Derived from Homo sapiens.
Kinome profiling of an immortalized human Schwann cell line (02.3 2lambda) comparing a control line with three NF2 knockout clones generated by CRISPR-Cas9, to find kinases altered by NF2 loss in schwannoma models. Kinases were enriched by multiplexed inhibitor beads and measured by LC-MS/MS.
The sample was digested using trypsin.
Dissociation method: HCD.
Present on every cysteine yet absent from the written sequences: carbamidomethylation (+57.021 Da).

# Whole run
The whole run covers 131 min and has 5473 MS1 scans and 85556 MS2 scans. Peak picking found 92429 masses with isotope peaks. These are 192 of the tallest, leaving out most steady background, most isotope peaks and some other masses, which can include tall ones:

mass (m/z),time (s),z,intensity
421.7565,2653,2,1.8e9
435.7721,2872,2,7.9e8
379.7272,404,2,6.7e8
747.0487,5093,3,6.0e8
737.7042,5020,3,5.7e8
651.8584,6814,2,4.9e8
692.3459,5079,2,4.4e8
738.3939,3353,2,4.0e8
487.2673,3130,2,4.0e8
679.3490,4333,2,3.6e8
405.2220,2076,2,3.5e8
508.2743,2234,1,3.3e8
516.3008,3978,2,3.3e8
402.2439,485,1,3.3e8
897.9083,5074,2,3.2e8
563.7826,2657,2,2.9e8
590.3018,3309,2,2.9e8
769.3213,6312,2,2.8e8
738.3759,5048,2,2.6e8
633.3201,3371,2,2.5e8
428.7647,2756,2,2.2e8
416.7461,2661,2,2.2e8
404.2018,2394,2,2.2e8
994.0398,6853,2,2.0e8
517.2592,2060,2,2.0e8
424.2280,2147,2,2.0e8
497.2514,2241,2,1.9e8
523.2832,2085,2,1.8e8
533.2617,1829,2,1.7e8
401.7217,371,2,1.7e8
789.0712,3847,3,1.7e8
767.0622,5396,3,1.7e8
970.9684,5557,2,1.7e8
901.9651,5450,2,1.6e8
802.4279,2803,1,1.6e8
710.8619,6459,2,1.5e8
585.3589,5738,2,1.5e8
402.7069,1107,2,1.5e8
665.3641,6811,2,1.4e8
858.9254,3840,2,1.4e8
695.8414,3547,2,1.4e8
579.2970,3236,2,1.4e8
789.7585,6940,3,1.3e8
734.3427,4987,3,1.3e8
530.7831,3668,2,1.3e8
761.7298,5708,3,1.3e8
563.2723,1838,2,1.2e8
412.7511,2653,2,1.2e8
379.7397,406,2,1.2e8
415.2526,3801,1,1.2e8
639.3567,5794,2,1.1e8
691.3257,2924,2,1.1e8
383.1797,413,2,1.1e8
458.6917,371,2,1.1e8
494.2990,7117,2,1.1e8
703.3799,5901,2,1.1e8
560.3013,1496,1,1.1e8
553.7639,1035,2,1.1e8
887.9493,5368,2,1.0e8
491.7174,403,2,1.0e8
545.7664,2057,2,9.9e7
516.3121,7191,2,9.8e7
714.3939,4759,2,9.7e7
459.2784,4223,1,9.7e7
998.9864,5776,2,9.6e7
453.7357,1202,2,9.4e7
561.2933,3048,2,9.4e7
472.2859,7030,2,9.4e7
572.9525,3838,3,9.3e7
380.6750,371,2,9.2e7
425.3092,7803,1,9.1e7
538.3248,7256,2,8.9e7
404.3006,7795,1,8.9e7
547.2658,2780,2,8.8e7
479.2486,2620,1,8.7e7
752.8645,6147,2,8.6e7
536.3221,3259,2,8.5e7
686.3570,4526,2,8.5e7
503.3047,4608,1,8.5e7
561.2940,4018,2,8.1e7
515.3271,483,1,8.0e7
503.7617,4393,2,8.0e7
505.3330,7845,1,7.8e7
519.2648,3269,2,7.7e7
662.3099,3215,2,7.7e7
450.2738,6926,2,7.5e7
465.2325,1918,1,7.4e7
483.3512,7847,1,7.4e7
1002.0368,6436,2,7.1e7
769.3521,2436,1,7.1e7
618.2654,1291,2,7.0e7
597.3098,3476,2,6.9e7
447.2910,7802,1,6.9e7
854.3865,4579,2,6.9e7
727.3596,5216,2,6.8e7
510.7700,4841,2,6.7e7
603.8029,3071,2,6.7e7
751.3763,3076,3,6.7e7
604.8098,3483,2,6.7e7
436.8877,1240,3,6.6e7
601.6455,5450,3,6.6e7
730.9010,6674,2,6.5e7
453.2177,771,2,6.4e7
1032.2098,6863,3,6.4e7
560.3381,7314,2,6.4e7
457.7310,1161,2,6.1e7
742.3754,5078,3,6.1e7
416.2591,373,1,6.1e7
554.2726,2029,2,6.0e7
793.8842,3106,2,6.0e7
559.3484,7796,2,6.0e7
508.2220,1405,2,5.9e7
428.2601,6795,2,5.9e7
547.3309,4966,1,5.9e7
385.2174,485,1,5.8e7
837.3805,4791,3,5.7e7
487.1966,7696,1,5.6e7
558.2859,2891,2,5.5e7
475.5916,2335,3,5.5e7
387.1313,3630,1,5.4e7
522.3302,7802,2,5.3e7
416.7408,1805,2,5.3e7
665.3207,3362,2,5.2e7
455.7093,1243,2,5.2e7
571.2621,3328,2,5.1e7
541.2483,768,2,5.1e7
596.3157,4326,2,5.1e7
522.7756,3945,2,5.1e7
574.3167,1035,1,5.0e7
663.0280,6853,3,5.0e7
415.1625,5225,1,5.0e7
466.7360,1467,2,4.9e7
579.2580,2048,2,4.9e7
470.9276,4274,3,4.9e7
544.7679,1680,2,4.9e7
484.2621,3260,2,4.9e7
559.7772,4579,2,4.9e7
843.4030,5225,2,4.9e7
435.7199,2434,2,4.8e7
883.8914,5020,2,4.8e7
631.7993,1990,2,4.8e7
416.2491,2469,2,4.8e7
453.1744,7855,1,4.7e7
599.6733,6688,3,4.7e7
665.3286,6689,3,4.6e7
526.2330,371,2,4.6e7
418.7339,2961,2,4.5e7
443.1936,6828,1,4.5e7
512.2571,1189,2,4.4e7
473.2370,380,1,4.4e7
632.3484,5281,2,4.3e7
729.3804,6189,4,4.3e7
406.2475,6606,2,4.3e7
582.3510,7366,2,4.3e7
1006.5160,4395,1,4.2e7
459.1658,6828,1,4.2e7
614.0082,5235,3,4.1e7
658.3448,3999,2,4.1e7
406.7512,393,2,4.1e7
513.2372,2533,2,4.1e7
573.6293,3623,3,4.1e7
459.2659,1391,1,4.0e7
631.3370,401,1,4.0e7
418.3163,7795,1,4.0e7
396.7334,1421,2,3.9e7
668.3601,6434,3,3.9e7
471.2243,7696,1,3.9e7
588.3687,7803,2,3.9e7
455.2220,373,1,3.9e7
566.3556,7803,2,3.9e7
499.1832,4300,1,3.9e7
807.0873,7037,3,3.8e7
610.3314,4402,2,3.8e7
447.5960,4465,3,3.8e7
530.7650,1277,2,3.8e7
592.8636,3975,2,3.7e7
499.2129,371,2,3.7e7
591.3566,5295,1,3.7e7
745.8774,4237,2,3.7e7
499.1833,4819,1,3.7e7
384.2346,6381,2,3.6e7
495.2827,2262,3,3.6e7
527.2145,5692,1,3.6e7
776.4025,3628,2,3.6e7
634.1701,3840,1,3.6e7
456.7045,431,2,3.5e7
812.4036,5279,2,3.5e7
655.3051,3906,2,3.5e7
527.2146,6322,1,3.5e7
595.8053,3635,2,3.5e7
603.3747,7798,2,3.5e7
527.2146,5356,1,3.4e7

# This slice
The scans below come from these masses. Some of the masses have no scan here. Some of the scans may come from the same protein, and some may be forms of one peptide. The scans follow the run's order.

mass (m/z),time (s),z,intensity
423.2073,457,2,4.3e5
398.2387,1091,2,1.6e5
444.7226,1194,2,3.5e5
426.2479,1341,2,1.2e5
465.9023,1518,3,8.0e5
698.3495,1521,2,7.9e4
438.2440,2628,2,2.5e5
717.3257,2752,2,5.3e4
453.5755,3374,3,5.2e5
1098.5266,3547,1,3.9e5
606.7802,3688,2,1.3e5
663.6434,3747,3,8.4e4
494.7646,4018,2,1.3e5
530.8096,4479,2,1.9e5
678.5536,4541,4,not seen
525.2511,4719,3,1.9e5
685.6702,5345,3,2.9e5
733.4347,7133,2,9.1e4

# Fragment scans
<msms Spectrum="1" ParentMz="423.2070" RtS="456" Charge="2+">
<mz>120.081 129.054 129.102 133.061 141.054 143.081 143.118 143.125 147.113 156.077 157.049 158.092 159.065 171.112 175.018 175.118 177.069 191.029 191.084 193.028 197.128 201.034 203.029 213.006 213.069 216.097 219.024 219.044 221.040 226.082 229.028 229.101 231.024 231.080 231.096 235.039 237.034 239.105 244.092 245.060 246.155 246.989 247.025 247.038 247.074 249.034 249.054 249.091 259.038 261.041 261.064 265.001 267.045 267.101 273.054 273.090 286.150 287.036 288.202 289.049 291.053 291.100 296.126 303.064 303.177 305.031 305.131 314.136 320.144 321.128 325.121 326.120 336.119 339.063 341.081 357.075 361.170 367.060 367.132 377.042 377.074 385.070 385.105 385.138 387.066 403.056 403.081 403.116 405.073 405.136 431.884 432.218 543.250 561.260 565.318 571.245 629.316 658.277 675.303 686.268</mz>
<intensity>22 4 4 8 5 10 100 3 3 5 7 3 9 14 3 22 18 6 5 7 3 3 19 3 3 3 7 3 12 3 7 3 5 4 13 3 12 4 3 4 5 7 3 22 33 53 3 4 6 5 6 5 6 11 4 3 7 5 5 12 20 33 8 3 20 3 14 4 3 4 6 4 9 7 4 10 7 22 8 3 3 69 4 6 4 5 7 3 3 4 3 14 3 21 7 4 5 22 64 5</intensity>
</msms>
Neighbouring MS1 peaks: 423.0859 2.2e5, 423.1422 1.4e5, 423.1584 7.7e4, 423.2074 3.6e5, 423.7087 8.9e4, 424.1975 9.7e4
Marked peaks:
ion	m/z
a2	143.118
y5	675.303
y1	175.118
y5-NH3	658.277
y4	561.260
y2	303.177
b2	171.112
y3	432.218
y2-NH3	286.150
y4-H2O	543.250
y1-NH3	158.092
Peptide candidates: {"GLNEEQR": "99%"}
From: Importin-7 (IPO7, O95373)

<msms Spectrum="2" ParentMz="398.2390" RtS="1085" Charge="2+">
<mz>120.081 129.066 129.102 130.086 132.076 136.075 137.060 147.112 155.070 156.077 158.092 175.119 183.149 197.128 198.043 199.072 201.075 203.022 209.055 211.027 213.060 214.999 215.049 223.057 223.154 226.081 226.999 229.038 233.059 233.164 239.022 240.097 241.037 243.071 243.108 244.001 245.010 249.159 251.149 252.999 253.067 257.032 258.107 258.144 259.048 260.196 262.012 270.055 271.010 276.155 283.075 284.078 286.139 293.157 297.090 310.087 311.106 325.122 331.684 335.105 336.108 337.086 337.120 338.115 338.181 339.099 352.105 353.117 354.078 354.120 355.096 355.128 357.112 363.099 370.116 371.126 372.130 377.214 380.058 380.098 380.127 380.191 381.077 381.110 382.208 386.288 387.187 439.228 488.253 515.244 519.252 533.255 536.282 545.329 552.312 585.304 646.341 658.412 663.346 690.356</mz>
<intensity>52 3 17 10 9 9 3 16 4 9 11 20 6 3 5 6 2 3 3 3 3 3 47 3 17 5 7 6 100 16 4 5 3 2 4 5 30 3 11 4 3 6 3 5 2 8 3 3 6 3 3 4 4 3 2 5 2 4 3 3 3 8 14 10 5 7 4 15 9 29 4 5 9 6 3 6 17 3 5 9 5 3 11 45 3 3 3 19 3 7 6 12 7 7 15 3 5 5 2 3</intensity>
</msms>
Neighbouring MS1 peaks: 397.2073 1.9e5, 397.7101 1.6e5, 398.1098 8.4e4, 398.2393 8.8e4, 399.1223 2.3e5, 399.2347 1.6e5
Marked peaks:
ion	m/z
a2	223.154
y1-H2O	129.102
y1	147.112
b2	251.149
y1-NH3	130.086
y2	260.196
y5	545.329
b5	536.282
y6	658.412
Peptide candidates: {"HIVGEIK": "90%"}
From: Protein mono-ADP-ribosyltransferase PARP4 (PARP4, Q9UKK3)

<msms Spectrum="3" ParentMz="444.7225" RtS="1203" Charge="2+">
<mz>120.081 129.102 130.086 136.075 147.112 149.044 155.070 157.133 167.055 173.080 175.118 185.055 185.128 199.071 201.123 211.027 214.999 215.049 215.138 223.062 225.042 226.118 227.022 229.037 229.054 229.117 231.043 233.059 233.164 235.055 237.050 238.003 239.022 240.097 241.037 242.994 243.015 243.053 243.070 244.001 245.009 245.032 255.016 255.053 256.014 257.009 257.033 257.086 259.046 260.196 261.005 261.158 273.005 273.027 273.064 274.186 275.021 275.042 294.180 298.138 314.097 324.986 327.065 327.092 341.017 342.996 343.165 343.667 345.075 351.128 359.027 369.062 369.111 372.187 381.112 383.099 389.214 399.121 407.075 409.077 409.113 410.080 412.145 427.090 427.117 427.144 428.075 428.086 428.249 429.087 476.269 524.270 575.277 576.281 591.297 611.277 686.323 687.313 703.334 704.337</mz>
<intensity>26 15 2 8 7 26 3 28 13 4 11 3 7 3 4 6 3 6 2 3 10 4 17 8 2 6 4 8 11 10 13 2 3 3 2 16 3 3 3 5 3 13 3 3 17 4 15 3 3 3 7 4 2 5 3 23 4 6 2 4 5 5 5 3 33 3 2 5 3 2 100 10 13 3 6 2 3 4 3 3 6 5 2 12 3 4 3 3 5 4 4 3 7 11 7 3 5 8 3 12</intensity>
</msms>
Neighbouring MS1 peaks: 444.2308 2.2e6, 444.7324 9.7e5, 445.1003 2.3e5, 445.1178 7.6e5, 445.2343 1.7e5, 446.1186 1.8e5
Marked peaks:
ion	m/z
y2	274.186
y1	175.118
b2	229.117
a2	201.123
b3-H2O	298.138
y3	389.214
y3-NH3	372.187
Peptide candidates: {"EVSPSDVR": "90%"}
From: Protein ELYS (AHCTF1, Q8WYP5)

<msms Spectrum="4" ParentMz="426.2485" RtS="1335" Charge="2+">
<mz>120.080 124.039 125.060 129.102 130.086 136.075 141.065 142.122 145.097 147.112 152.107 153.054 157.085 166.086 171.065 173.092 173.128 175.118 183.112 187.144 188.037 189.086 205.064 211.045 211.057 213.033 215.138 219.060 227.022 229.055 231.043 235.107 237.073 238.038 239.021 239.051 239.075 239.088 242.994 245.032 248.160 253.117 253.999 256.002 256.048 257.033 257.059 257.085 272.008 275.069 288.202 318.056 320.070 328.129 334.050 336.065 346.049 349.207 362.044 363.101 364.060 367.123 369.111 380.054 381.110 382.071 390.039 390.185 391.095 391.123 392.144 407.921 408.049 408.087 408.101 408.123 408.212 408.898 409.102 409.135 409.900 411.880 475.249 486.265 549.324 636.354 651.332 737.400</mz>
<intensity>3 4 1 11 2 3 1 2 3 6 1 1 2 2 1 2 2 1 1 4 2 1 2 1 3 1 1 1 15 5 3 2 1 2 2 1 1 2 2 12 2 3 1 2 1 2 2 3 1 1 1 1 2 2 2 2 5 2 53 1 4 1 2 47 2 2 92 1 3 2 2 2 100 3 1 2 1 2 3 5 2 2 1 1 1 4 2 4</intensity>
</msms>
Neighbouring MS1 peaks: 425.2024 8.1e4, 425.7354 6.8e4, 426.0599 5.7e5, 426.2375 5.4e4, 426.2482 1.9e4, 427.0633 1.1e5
Marked peaks: no ion series assigned
Peptide candidates: no peptide assigned

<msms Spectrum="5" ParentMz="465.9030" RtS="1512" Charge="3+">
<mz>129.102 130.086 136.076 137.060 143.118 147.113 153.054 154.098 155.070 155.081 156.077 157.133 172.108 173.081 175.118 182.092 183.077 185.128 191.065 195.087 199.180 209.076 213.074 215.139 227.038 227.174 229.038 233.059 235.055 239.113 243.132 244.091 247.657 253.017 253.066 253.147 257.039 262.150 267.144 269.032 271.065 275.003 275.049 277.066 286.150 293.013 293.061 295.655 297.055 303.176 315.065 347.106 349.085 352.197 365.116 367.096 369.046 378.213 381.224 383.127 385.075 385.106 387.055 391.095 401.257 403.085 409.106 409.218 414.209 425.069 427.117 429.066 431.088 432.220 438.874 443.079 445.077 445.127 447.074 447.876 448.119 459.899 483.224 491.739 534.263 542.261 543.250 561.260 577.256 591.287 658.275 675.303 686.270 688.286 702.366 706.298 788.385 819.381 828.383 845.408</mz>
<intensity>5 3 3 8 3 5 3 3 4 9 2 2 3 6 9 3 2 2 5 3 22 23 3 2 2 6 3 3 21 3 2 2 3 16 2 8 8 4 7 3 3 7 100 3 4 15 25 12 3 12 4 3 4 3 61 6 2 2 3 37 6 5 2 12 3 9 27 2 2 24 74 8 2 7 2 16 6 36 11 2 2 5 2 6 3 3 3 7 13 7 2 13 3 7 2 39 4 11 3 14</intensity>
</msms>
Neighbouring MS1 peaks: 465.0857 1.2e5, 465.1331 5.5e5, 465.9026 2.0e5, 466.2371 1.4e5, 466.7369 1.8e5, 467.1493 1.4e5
Against scan 1, this peptide measures about 550.29 Da heavier. Recurring here: that scan's y1, y2, y3, y4 and y5.
Marked peaks:
ion	m/z
y7	845.408
y5	675.303
b6-H2O++	295.655
y2	303.176
y1	175.118
y4	561.260
y3	432.220
b6-NH3	591.287
b5-H2O++	267.144
y8++	491.739
prec-H2O+++	459.899
y6	788.385
y2-NH3	286.150
y9++	542.261
y7-NH3	828.383
b2-H2O	182.092
b5-NH3	534.263
b7-H2O++	352.197
a2	172.108
y4-H2O	543.250
y5-NH3	658.275
y3-H2O	414.209
b8-H2O++	409.218
b2-NH3	183.077
y8-NH3++	483.224
Peptide candidates: {"QALTHGLNEEQR": "90%"}
From: Importin-7 (IPO7, O95373)

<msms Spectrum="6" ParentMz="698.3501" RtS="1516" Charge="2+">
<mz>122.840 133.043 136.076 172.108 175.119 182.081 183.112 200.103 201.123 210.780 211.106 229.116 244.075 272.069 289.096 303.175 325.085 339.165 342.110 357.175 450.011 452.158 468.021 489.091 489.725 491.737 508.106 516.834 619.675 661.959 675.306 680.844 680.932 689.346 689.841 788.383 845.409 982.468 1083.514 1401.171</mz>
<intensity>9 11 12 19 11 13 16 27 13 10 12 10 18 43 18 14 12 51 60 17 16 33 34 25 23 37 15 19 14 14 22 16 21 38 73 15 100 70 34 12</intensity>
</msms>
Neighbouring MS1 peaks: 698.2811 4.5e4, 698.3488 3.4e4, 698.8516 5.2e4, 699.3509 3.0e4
Same neutral mass as scan 5, in a different charge state and at about the same time. The peaks in common include that scan's y1, y2, y5, y6, y7 and y8++.
Marked peaks:
ion	m/z
y7	845.409
prec-NH3++	689.841
y8	982.468
int LNE-H2O	339.165
prec-H2O++	689.346
y8++	491.737
y9	1083.514
b2	200.103
y5	675.306
a2	172.108
int LNE	357.175
y6	788.383
y2	303.175
y1	175.119
Peptide candidates: {"QALTHGLNEEQR": "99%"}
From: Importin-7 (IPO7, O95373)

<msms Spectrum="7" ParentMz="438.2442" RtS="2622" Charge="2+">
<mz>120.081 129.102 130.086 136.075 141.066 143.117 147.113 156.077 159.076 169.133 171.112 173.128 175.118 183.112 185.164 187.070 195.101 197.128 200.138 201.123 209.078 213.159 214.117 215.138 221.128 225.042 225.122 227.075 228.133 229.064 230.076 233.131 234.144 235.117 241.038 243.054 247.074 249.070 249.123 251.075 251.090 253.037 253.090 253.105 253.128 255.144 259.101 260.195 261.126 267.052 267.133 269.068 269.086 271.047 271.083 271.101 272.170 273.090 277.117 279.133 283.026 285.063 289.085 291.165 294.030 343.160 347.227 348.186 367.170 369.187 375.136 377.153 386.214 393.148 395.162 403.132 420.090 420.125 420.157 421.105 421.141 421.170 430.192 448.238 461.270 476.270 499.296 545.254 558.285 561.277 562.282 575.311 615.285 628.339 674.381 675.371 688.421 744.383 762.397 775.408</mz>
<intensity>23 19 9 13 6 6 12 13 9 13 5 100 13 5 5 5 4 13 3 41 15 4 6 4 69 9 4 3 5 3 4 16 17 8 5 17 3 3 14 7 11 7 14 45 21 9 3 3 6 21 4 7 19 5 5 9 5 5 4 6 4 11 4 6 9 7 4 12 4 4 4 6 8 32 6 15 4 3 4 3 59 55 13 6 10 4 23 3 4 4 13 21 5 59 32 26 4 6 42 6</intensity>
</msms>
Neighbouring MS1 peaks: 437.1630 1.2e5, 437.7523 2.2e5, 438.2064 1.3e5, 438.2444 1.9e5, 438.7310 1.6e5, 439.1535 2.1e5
Marked peaks:
ion	m/z
a2	173.128
y7	762.397
b2	201.123
y6	675.371
y1-H2O	129.102
y2	234.144
int SLND	430.192
y5	562.282
y1	147.113
y1-NH3	130.086
int LND	343.160
y7-H2O	744.383
y4	448.238
b2-H2O	183.112
y5-NH3	545.254
Peptide candidates: {"ISLNDVSK": "99%"}
From: Protein mono-ADP-ribosyltransferase PARP4 (PARP4, Q9UKK3)
Further peaks fit a co-eluting peptide: TFEINPR, charge 2, m/z 438.73; its peaks: y1 175.118, b2 249.123, y2 272.170, y3 386.214, y4 499.296, y5 628.339, y6 775.408

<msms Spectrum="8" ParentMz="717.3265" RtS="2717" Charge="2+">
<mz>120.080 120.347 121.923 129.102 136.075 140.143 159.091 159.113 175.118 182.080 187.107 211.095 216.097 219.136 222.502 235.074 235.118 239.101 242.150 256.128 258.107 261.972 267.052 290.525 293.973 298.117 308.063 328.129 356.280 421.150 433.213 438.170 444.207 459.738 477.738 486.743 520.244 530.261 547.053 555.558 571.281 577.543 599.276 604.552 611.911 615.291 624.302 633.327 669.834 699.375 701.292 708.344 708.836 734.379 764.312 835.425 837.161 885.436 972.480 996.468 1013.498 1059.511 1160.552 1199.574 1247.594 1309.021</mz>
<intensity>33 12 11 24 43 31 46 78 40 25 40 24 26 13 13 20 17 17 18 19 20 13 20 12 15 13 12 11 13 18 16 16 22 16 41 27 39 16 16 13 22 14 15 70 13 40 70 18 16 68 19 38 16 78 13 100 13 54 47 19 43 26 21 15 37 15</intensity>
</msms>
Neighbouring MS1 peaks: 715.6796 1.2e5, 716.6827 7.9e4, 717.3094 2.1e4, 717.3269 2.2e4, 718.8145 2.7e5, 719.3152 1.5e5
Marked peaks:
ion	m/z
y6	699.375
y8	885.436
W immonium	159.091
y9	1013.498
y1	175.118
b2	235.074
y9-NH3	996.468
b3	421.150
y10	1199.574
Peptide candidates: {"M[Oxidation]SWQGEPQEAVR": "80%"}
From: Protein mono-ADP-ribosyltransferase PARP4 (PARP4, Q9UKK3), if the peptide is right

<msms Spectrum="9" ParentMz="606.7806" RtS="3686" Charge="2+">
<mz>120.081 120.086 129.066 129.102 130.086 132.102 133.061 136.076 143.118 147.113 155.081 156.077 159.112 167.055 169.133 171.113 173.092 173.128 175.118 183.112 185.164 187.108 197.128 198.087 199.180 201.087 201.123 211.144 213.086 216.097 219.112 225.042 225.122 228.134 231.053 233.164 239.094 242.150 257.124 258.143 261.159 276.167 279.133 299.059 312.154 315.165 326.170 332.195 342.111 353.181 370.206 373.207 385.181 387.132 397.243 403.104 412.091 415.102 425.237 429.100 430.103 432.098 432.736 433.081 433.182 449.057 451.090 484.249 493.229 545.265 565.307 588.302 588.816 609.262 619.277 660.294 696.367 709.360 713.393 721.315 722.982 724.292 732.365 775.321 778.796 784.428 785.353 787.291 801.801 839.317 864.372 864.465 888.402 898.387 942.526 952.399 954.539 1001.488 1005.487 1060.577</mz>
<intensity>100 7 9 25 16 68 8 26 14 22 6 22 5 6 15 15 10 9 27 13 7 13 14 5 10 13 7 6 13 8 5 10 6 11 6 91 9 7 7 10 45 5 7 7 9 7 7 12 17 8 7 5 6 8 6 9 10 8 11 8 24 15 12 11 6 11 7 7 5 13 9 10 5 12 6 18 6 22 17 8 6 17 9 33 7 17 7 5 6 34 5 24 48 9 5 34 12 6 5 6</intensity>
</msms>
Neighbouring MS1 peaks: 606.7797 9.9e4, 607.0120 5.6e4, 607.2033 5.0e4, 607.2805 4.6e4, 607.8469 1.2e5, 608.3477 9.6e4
Marked peaks:
ion	m/z
F immonium	120.081
a2	233.164
y8-CH4SO	888.402
b2	261.159
y7	839.317
y8	952.399
y7-CH4SO	775.321
y1	175.118
y6-CH4SO	660.294
y6	724.292
y5-CH4SO	545.265
y5	609.262
y9-CH4SO	1001.488
y2	276.167
Peptide candidates: {"FLLDDGM[Oxidation]ETR": "99%"}
From: Protein mono-ADP-ribosyltransferase PARP4 (PARP4, Q9UKK3)

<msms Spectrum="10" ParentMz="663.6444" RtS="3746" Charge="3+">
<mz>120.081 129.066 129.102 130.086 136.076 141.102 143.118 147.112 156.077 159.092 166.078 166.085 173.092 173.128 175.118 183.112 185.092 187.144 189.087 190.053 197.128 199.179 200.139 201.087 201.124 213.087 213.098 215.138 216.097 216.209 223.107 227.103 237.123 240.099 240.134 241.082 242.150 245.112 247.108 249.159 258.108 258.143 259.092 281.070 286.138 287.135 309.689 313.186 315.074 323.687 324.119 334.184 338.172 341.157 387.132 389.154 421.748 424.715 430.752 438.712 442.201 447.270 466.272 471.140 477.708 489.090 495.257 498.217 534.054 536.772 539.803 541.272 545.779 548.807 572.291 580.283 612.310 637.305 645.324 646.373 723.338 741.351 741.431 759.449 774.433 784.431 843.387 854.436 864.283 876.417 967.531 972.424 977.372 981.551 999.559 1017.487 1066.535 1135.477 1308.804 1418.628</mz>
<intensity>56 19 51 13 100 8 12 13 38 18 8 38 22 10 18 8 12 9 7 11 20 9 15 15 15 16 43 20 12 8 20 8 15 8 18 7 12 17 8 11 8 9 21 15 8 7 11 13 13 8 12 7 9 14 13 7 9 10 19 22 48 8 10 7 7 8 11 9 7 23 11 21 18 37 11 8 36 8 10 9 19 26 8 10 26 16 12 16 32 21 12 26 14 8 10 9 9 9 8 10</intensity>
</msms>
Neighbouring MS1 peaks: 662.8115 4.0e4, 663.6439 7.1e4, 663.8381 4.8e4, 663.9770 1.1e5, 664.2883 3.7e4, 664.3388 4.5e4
Marked peaks:
ion	m/z
Y immonium	136.076
y4	442.201
y2	213.098
y1	156.077
y6	612.310
b8	972.424
y7	741.351
y5	541.272
y7-H2O	723.338
b2-H2O	240.134
y8	854.436
y3	341.157
b7	843.387
b3-H2O++	185.092
y9	1017.487
b2	258.143
b4-H2O	498.217
b9	1135.477
int TQG	287.135
b8-H2O++	477.708
Peptide candidates: {"EKEEAQQEYLEAVTQGH": "99%"}
From: Protein mono-ADP-ribosyltransferase PARP4 (PARP4, Q9UKK3)

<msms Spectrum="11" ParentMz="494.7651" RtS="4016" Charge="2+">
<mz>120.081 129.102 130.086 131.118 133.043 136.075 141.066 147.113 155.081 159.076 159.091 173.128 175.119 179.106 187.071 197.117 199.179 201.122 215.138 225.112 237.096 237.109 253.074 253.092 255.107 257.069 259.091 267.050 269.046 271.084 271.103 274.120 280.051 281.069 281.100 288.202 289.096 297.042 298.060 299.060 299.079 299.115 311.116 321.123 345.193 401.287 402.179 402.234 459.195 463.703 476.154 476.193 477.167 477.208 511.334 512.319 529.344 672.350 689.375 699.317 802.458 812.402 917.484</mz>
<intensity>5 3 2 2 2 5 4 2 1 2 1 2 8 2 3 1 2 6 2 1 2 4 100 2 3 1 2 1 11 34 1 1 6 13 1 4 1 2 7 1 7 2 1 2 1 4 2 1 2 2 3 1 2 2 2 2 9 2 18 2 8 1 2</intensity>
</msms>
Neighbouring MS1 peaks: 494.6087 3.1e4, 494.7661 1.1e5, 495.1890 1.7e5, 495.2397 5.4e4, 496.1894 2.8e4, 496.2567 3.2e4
Marked peaks:
ion	m/z
y5	689.375
y4	529.344
y1	175.119
y6	802.458
y2	288.202
y3	401.287
b2	187.071
a2	159.076
y7	917.484
y4-NH3	512.319
C(cam) immonium	133.043
y5-NH3	672.350
y4-H2O	511.334
y5++	345.193
Peptide candidates: {"ADLCQLIR": "99%"}
From: Protein mono-ADP-ribosyltransferase PARP4 (PARP4, Q9UKK3)

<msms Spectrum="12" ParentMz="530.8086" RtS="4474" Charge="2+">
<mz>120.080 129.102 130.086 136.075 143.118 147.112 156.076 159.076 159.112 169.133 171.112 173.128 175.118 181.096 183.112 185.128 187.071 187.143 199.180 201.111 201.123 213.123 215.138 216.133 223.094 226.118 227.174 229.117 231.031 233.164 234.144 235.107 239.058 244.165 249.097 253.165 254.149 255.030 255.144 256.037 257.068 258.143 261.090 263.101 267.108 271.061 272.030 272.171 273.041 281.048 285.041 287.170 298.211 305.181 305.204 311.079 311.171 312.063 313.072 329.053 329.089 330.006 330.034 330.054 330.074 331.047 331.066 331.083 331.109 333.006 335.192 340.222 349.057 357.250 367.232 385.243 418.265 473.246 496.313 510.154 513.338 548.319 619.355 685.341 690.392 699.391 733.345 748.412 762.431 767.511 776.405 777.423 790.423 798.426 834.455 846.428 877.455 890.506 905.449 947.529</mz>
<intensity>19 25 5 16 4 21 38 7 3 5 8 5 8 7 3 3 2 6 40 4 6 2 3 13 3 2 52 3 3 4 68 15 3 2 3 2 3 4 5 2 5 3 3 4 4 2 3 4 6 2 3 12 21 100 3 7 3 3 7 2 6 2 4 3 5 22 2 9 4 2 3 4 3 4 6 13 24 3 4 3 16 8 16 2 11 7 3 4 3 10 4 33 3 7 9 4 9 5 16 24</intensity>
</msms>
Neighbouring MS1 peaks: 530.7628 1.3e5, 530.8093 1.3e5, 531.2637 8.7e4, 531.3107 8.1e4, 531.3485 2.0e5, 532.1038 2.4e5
Marked peaks:
ion	m/z
y7	777.423
y9	947.529
Y immonium	136.075
y5	619.355
y6	690.392
b2	171.112
y4	548.319
y1	175.118
y8	890.506
y2-NH3	255.144
a2	143.118
y2	272.171
Peptide candidates: {"IGLSAAYLPR": "99%"}
From: Protein mono-ADP-ribosyltransferase PARP4 (PARP4, Q9UKK3)

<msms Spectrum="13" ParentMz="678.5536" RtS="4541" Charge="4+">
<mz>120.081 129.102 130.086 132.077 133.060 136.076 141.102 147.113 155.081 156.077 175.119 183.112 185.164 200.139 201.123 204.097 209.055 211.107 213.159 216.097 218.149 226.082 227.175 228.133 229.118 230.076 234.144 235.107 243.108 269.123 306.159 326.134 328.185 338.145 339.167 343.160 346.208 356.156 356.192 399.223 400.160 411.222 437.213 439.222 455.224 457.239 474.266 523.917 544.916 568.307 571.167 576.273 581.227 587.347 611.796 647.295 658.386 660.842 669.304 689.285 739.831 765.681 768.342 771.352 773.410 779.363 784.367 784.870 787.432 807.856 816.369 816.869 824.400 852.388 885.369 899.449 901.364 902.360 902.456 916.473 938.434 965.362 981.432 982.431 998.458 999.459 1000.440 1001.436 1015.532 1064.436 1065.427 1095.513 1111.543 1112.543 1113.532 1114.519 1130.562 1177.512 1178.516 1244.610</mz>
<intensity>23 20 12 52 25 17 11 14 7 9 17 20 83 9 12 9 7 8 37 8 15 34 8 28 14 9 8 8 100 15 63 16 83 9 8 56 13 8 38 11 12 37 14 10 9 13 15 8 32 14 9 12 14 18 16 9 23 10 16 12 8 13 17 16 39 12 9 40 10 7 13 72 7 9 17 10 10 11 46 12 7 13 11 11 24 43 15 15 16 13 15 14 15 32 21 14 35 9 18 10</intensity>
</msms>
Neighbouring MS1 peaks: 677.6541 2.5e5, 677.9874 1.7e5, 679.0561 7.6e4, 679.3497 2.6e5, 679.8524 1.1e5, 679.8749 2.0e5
Marked peaks:
ion	m/z
y16-NH3++	998.458
F immonium	120.081
y1-H2O	129.102
Y immonium	136.076
y19+++	771.352
y9	1111.543
y1	147.113
b3	400.160
y1-NH3	130.086
a2	235.107
y2	234.144
y15++	938.434
Peptide candidates: {"DFHPSDHTELEEYRPEFSNFSK": "35%"}
From: Protein mono-ADP-ribosyltransferase PARP4 (PARP4, Q9UKK3), if the peptide is right
Further peaks fit a co-eluting peptide: LNDLEDALQQAK, charge 2, m/z 679.35; its peaks: y2 218.149, b2 228.133, b3 343.160, y3 346.208, y4 474.266, y5 587.347, y6 658.386, y7 773.410, y8 902.456, y9 1015.532, y10 1130.562, y11 1244.610

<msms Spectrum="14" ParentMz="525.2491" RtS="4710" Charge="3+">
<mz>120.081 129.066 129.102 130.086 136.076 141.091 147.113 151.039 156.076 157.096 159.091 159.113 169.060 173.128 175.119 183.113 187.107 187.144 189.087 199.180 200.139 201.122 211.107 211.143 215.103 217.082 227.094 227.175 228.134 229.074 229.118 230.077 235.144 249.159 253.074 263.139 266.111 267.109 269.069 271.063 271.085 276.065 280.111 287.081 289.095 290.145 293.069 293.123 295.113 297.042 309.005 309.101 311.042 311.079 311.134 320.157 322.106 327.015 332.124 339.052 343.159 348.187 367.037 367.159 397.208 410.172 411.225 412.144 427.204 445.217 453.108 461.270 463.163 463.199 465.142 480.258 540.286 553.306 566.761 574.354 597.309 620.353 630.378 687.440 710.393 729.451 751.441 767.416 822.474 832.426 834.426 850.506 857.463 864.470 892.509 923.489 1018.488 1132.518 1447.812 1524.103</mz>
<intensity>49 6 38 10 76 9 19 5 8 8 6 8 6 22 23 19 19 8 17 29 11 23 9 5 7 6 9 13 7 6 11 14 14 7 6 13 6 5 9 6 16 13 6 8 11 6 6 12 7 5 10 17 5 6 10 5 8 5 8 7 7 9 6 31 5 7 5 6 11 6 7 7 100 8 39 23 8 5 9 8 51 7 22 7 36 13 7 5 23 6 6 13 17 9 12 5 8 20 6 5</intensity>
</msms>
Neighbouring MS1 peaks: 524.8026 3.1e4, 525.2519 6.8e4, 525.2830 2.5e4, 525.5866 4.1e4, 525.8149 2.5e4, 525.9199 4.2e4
Marked peaks:
ion	m/z
y5	597.309
F immonium	120.081
y6	710.393
y1	175.119
y9	1132.518
y7	857.463
a2	200.139
y3	427.204
y9++	566.761
b2-NH3	211.107
y4	540.286
b3	343.159
b2	228.134
y2	290.145
Peptide candidates: {"LNDVDCFLGLHDR": "99%"}
From: Importin-7 (IPO7, O95373)

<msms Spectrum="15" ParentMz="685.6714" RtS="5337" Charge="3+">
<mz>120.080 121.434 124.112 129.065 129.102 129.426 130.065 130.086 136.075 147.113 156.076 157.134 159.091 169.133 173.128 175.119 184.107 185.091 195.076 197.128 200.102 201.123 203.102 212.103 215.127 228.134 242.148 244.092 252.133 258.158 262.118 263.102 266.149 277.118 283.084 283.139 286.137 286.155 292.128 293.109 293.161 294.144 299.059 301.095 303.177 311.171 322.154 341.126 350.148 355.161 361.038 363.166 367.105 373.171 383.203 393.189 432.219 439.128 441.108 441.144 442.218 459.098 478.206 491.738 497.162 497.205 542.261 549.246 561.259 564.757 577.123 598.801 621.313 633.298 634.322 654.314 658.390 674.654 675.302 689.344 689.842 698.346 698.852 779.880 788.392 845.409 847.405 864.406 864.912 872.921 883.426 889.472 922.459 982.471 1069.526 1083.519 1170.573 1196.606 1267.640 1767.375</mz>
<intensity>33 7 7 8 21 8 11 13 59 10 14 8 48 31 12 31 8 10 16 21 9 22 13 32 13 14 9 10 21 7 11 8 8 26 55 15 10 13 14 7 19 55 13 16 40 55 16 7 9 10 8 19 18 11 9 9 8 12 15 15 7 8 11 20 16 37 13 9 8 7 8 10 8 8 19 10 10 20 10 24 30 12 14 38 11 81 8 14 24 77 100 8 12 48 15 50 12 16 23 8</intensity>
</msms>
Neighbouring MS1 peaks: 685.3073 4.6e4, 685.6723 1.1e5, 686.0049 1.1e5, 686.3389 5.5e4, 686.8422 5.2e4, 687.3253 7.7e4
Compared with scan 5, the neutral mass is about 659.31 Da heavier. The peaks in common include scan 5's y2, y3, y4, y5, y6, y7, y8++ and y9++.
Marked peaks:
ion	m/z
y7	845.409
y14++	872.921
Y immonium	136.075
b3-NH3	294.144
b3	311.171
y9	1083.519
y8	982.471
W immonium	159.091
y2	303.177
y13++	779.880
b2	212.103
int PV-CO	169.133
y1	175.119
y12-NH3++	689.842
y12-H2O++	689.344
y14-NH3++ isotope	864.912
b11	1267.640
int PV	197.128
y8++	491.738
b11++	634.322
int YQA	363.166
b3-H2O	293.161
y10	1196.606
b2-NH3	195.076
int WY-CO	322.154
y12++ isotope	698.852
int LN	228.134
int YQ	292.128
y14-NH3++	864.406
y2-NH3	286.155
y9++	542.261
y15++	922.459
y12++	698.346
y6	788.392
int WYQ	478.206
int NE	244.092
y10++	598.801
y5	675.302
int WY	350.148
int WYQA	549.246
int QA	200.102
a2	184.107
y4	561.259
y3	432.219
Peptide candidates: {"NPVWYQALTHGLNEEQR": "99%"}
From: Importin-7 (IPO7, O95373)

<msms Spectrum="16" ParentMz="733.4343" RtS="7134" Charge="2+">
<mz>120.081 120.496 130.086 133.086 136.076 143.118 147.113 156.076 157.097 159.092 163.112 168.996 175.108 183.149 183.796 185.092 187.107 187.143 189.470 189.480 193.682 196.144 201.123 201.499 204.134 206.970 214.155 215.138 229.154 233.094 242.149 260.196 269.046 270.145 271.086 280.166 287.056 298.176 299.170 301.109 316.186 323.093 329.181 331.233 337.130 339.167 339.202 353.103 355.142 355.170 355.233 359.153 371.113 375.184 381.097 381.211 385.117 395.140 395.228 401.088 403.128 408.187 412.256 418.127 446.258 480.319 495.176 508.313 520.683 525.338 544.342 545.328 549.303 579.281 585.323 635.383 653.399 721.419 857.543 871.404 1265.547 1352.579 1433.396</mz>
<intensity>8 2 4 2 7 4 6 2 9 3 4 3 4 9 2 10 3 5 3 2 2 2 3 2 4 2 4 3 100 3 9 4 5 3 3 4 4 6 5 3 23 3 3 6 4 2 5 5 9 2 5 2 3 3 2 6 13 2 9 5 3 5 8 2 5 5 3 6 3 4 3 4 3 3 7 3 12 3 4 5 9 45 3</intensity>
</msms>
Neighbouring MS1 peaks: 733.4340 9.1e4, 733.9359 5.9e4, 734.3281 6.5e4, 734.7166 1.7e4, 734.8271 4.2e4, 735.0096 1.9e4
Marked peaks:
ion	m/z
y2	229.154
y3	316.186
b6	653.399
b2	242.149
b4-NH3	395.228
b4	412.256
y6-H2O	585.323
b5-NH3	508.313
y3-H2O	298.176
b3	355.233
int GLQ	299.170
int LQP	339.202
b5	525.338
a2	214.155
b6-H2O	635.383
int STVS	375.184
Peptide candidates: {"QLLGLQPISTVSPL": "99%"}
From: Protein mono-ADP-ribosyltransferase PARP4 (PARP4, Q9UKK3)

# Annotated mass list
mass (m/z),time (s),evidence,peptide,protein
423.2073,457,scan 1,GLNEEQR,IPO7
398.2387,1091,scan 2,HIVGEIK,PARP4
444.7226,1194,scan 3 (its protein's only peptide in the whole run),EVSPSDVR,AHCTF1 (rests on one peptide)
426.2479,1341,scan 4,unknown,-
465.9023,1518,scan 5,QALTHGLNEEQR,IPO7
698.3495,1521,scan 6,QALTHGLNEEQR,IPO7
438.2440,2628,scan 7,ISLNDVSK,PARP4
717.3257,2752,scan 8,M[Oxidation]SWQGEPQEAVR (uncertain),"PARP4, if the peptide is right"
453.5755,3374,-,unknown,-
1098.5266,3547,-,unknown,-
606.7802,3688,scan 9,FLLDDGM[Oxidation]ETR,PARP4
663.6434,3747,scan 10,EKEEAQQEYLEAVTQGH,PARP4
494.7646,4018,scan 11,ADLCQLIR,PARP4
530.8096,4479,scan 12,IGLSAAYLPR,PARP4
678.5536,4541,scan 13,DFHPSDHTELEEYRPEFSNFSK (only a guess),"PARP4, if the peptide is right"
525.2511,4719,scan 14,LNDVDCFLGLHDR,IPO7
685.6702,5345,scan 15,NPVWYQALTHGLNEEQR,IPO7
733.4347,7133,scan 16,QLLGLQPISTVSPL,PARP4

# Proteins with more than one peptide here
- Scans 1, 5, 6, 14 and 15: 4 peptides of Importin-7 (IPO7, O95373). These scans cover residues 822-834 and 973-989 of its 1038 residues.
- Scans 2, 7, 9, 10, 11, 12 and 16: 7 peptides of Protein mono-ADP-ribosyltransferase PARP4 (PARP4, Q9UKK3). These scans cover residues 190-199, 289-296, 347-354, 678-701, 833-842 and 1702-1715 of its 1724 residues. Scans 8 and 13 may belong here too.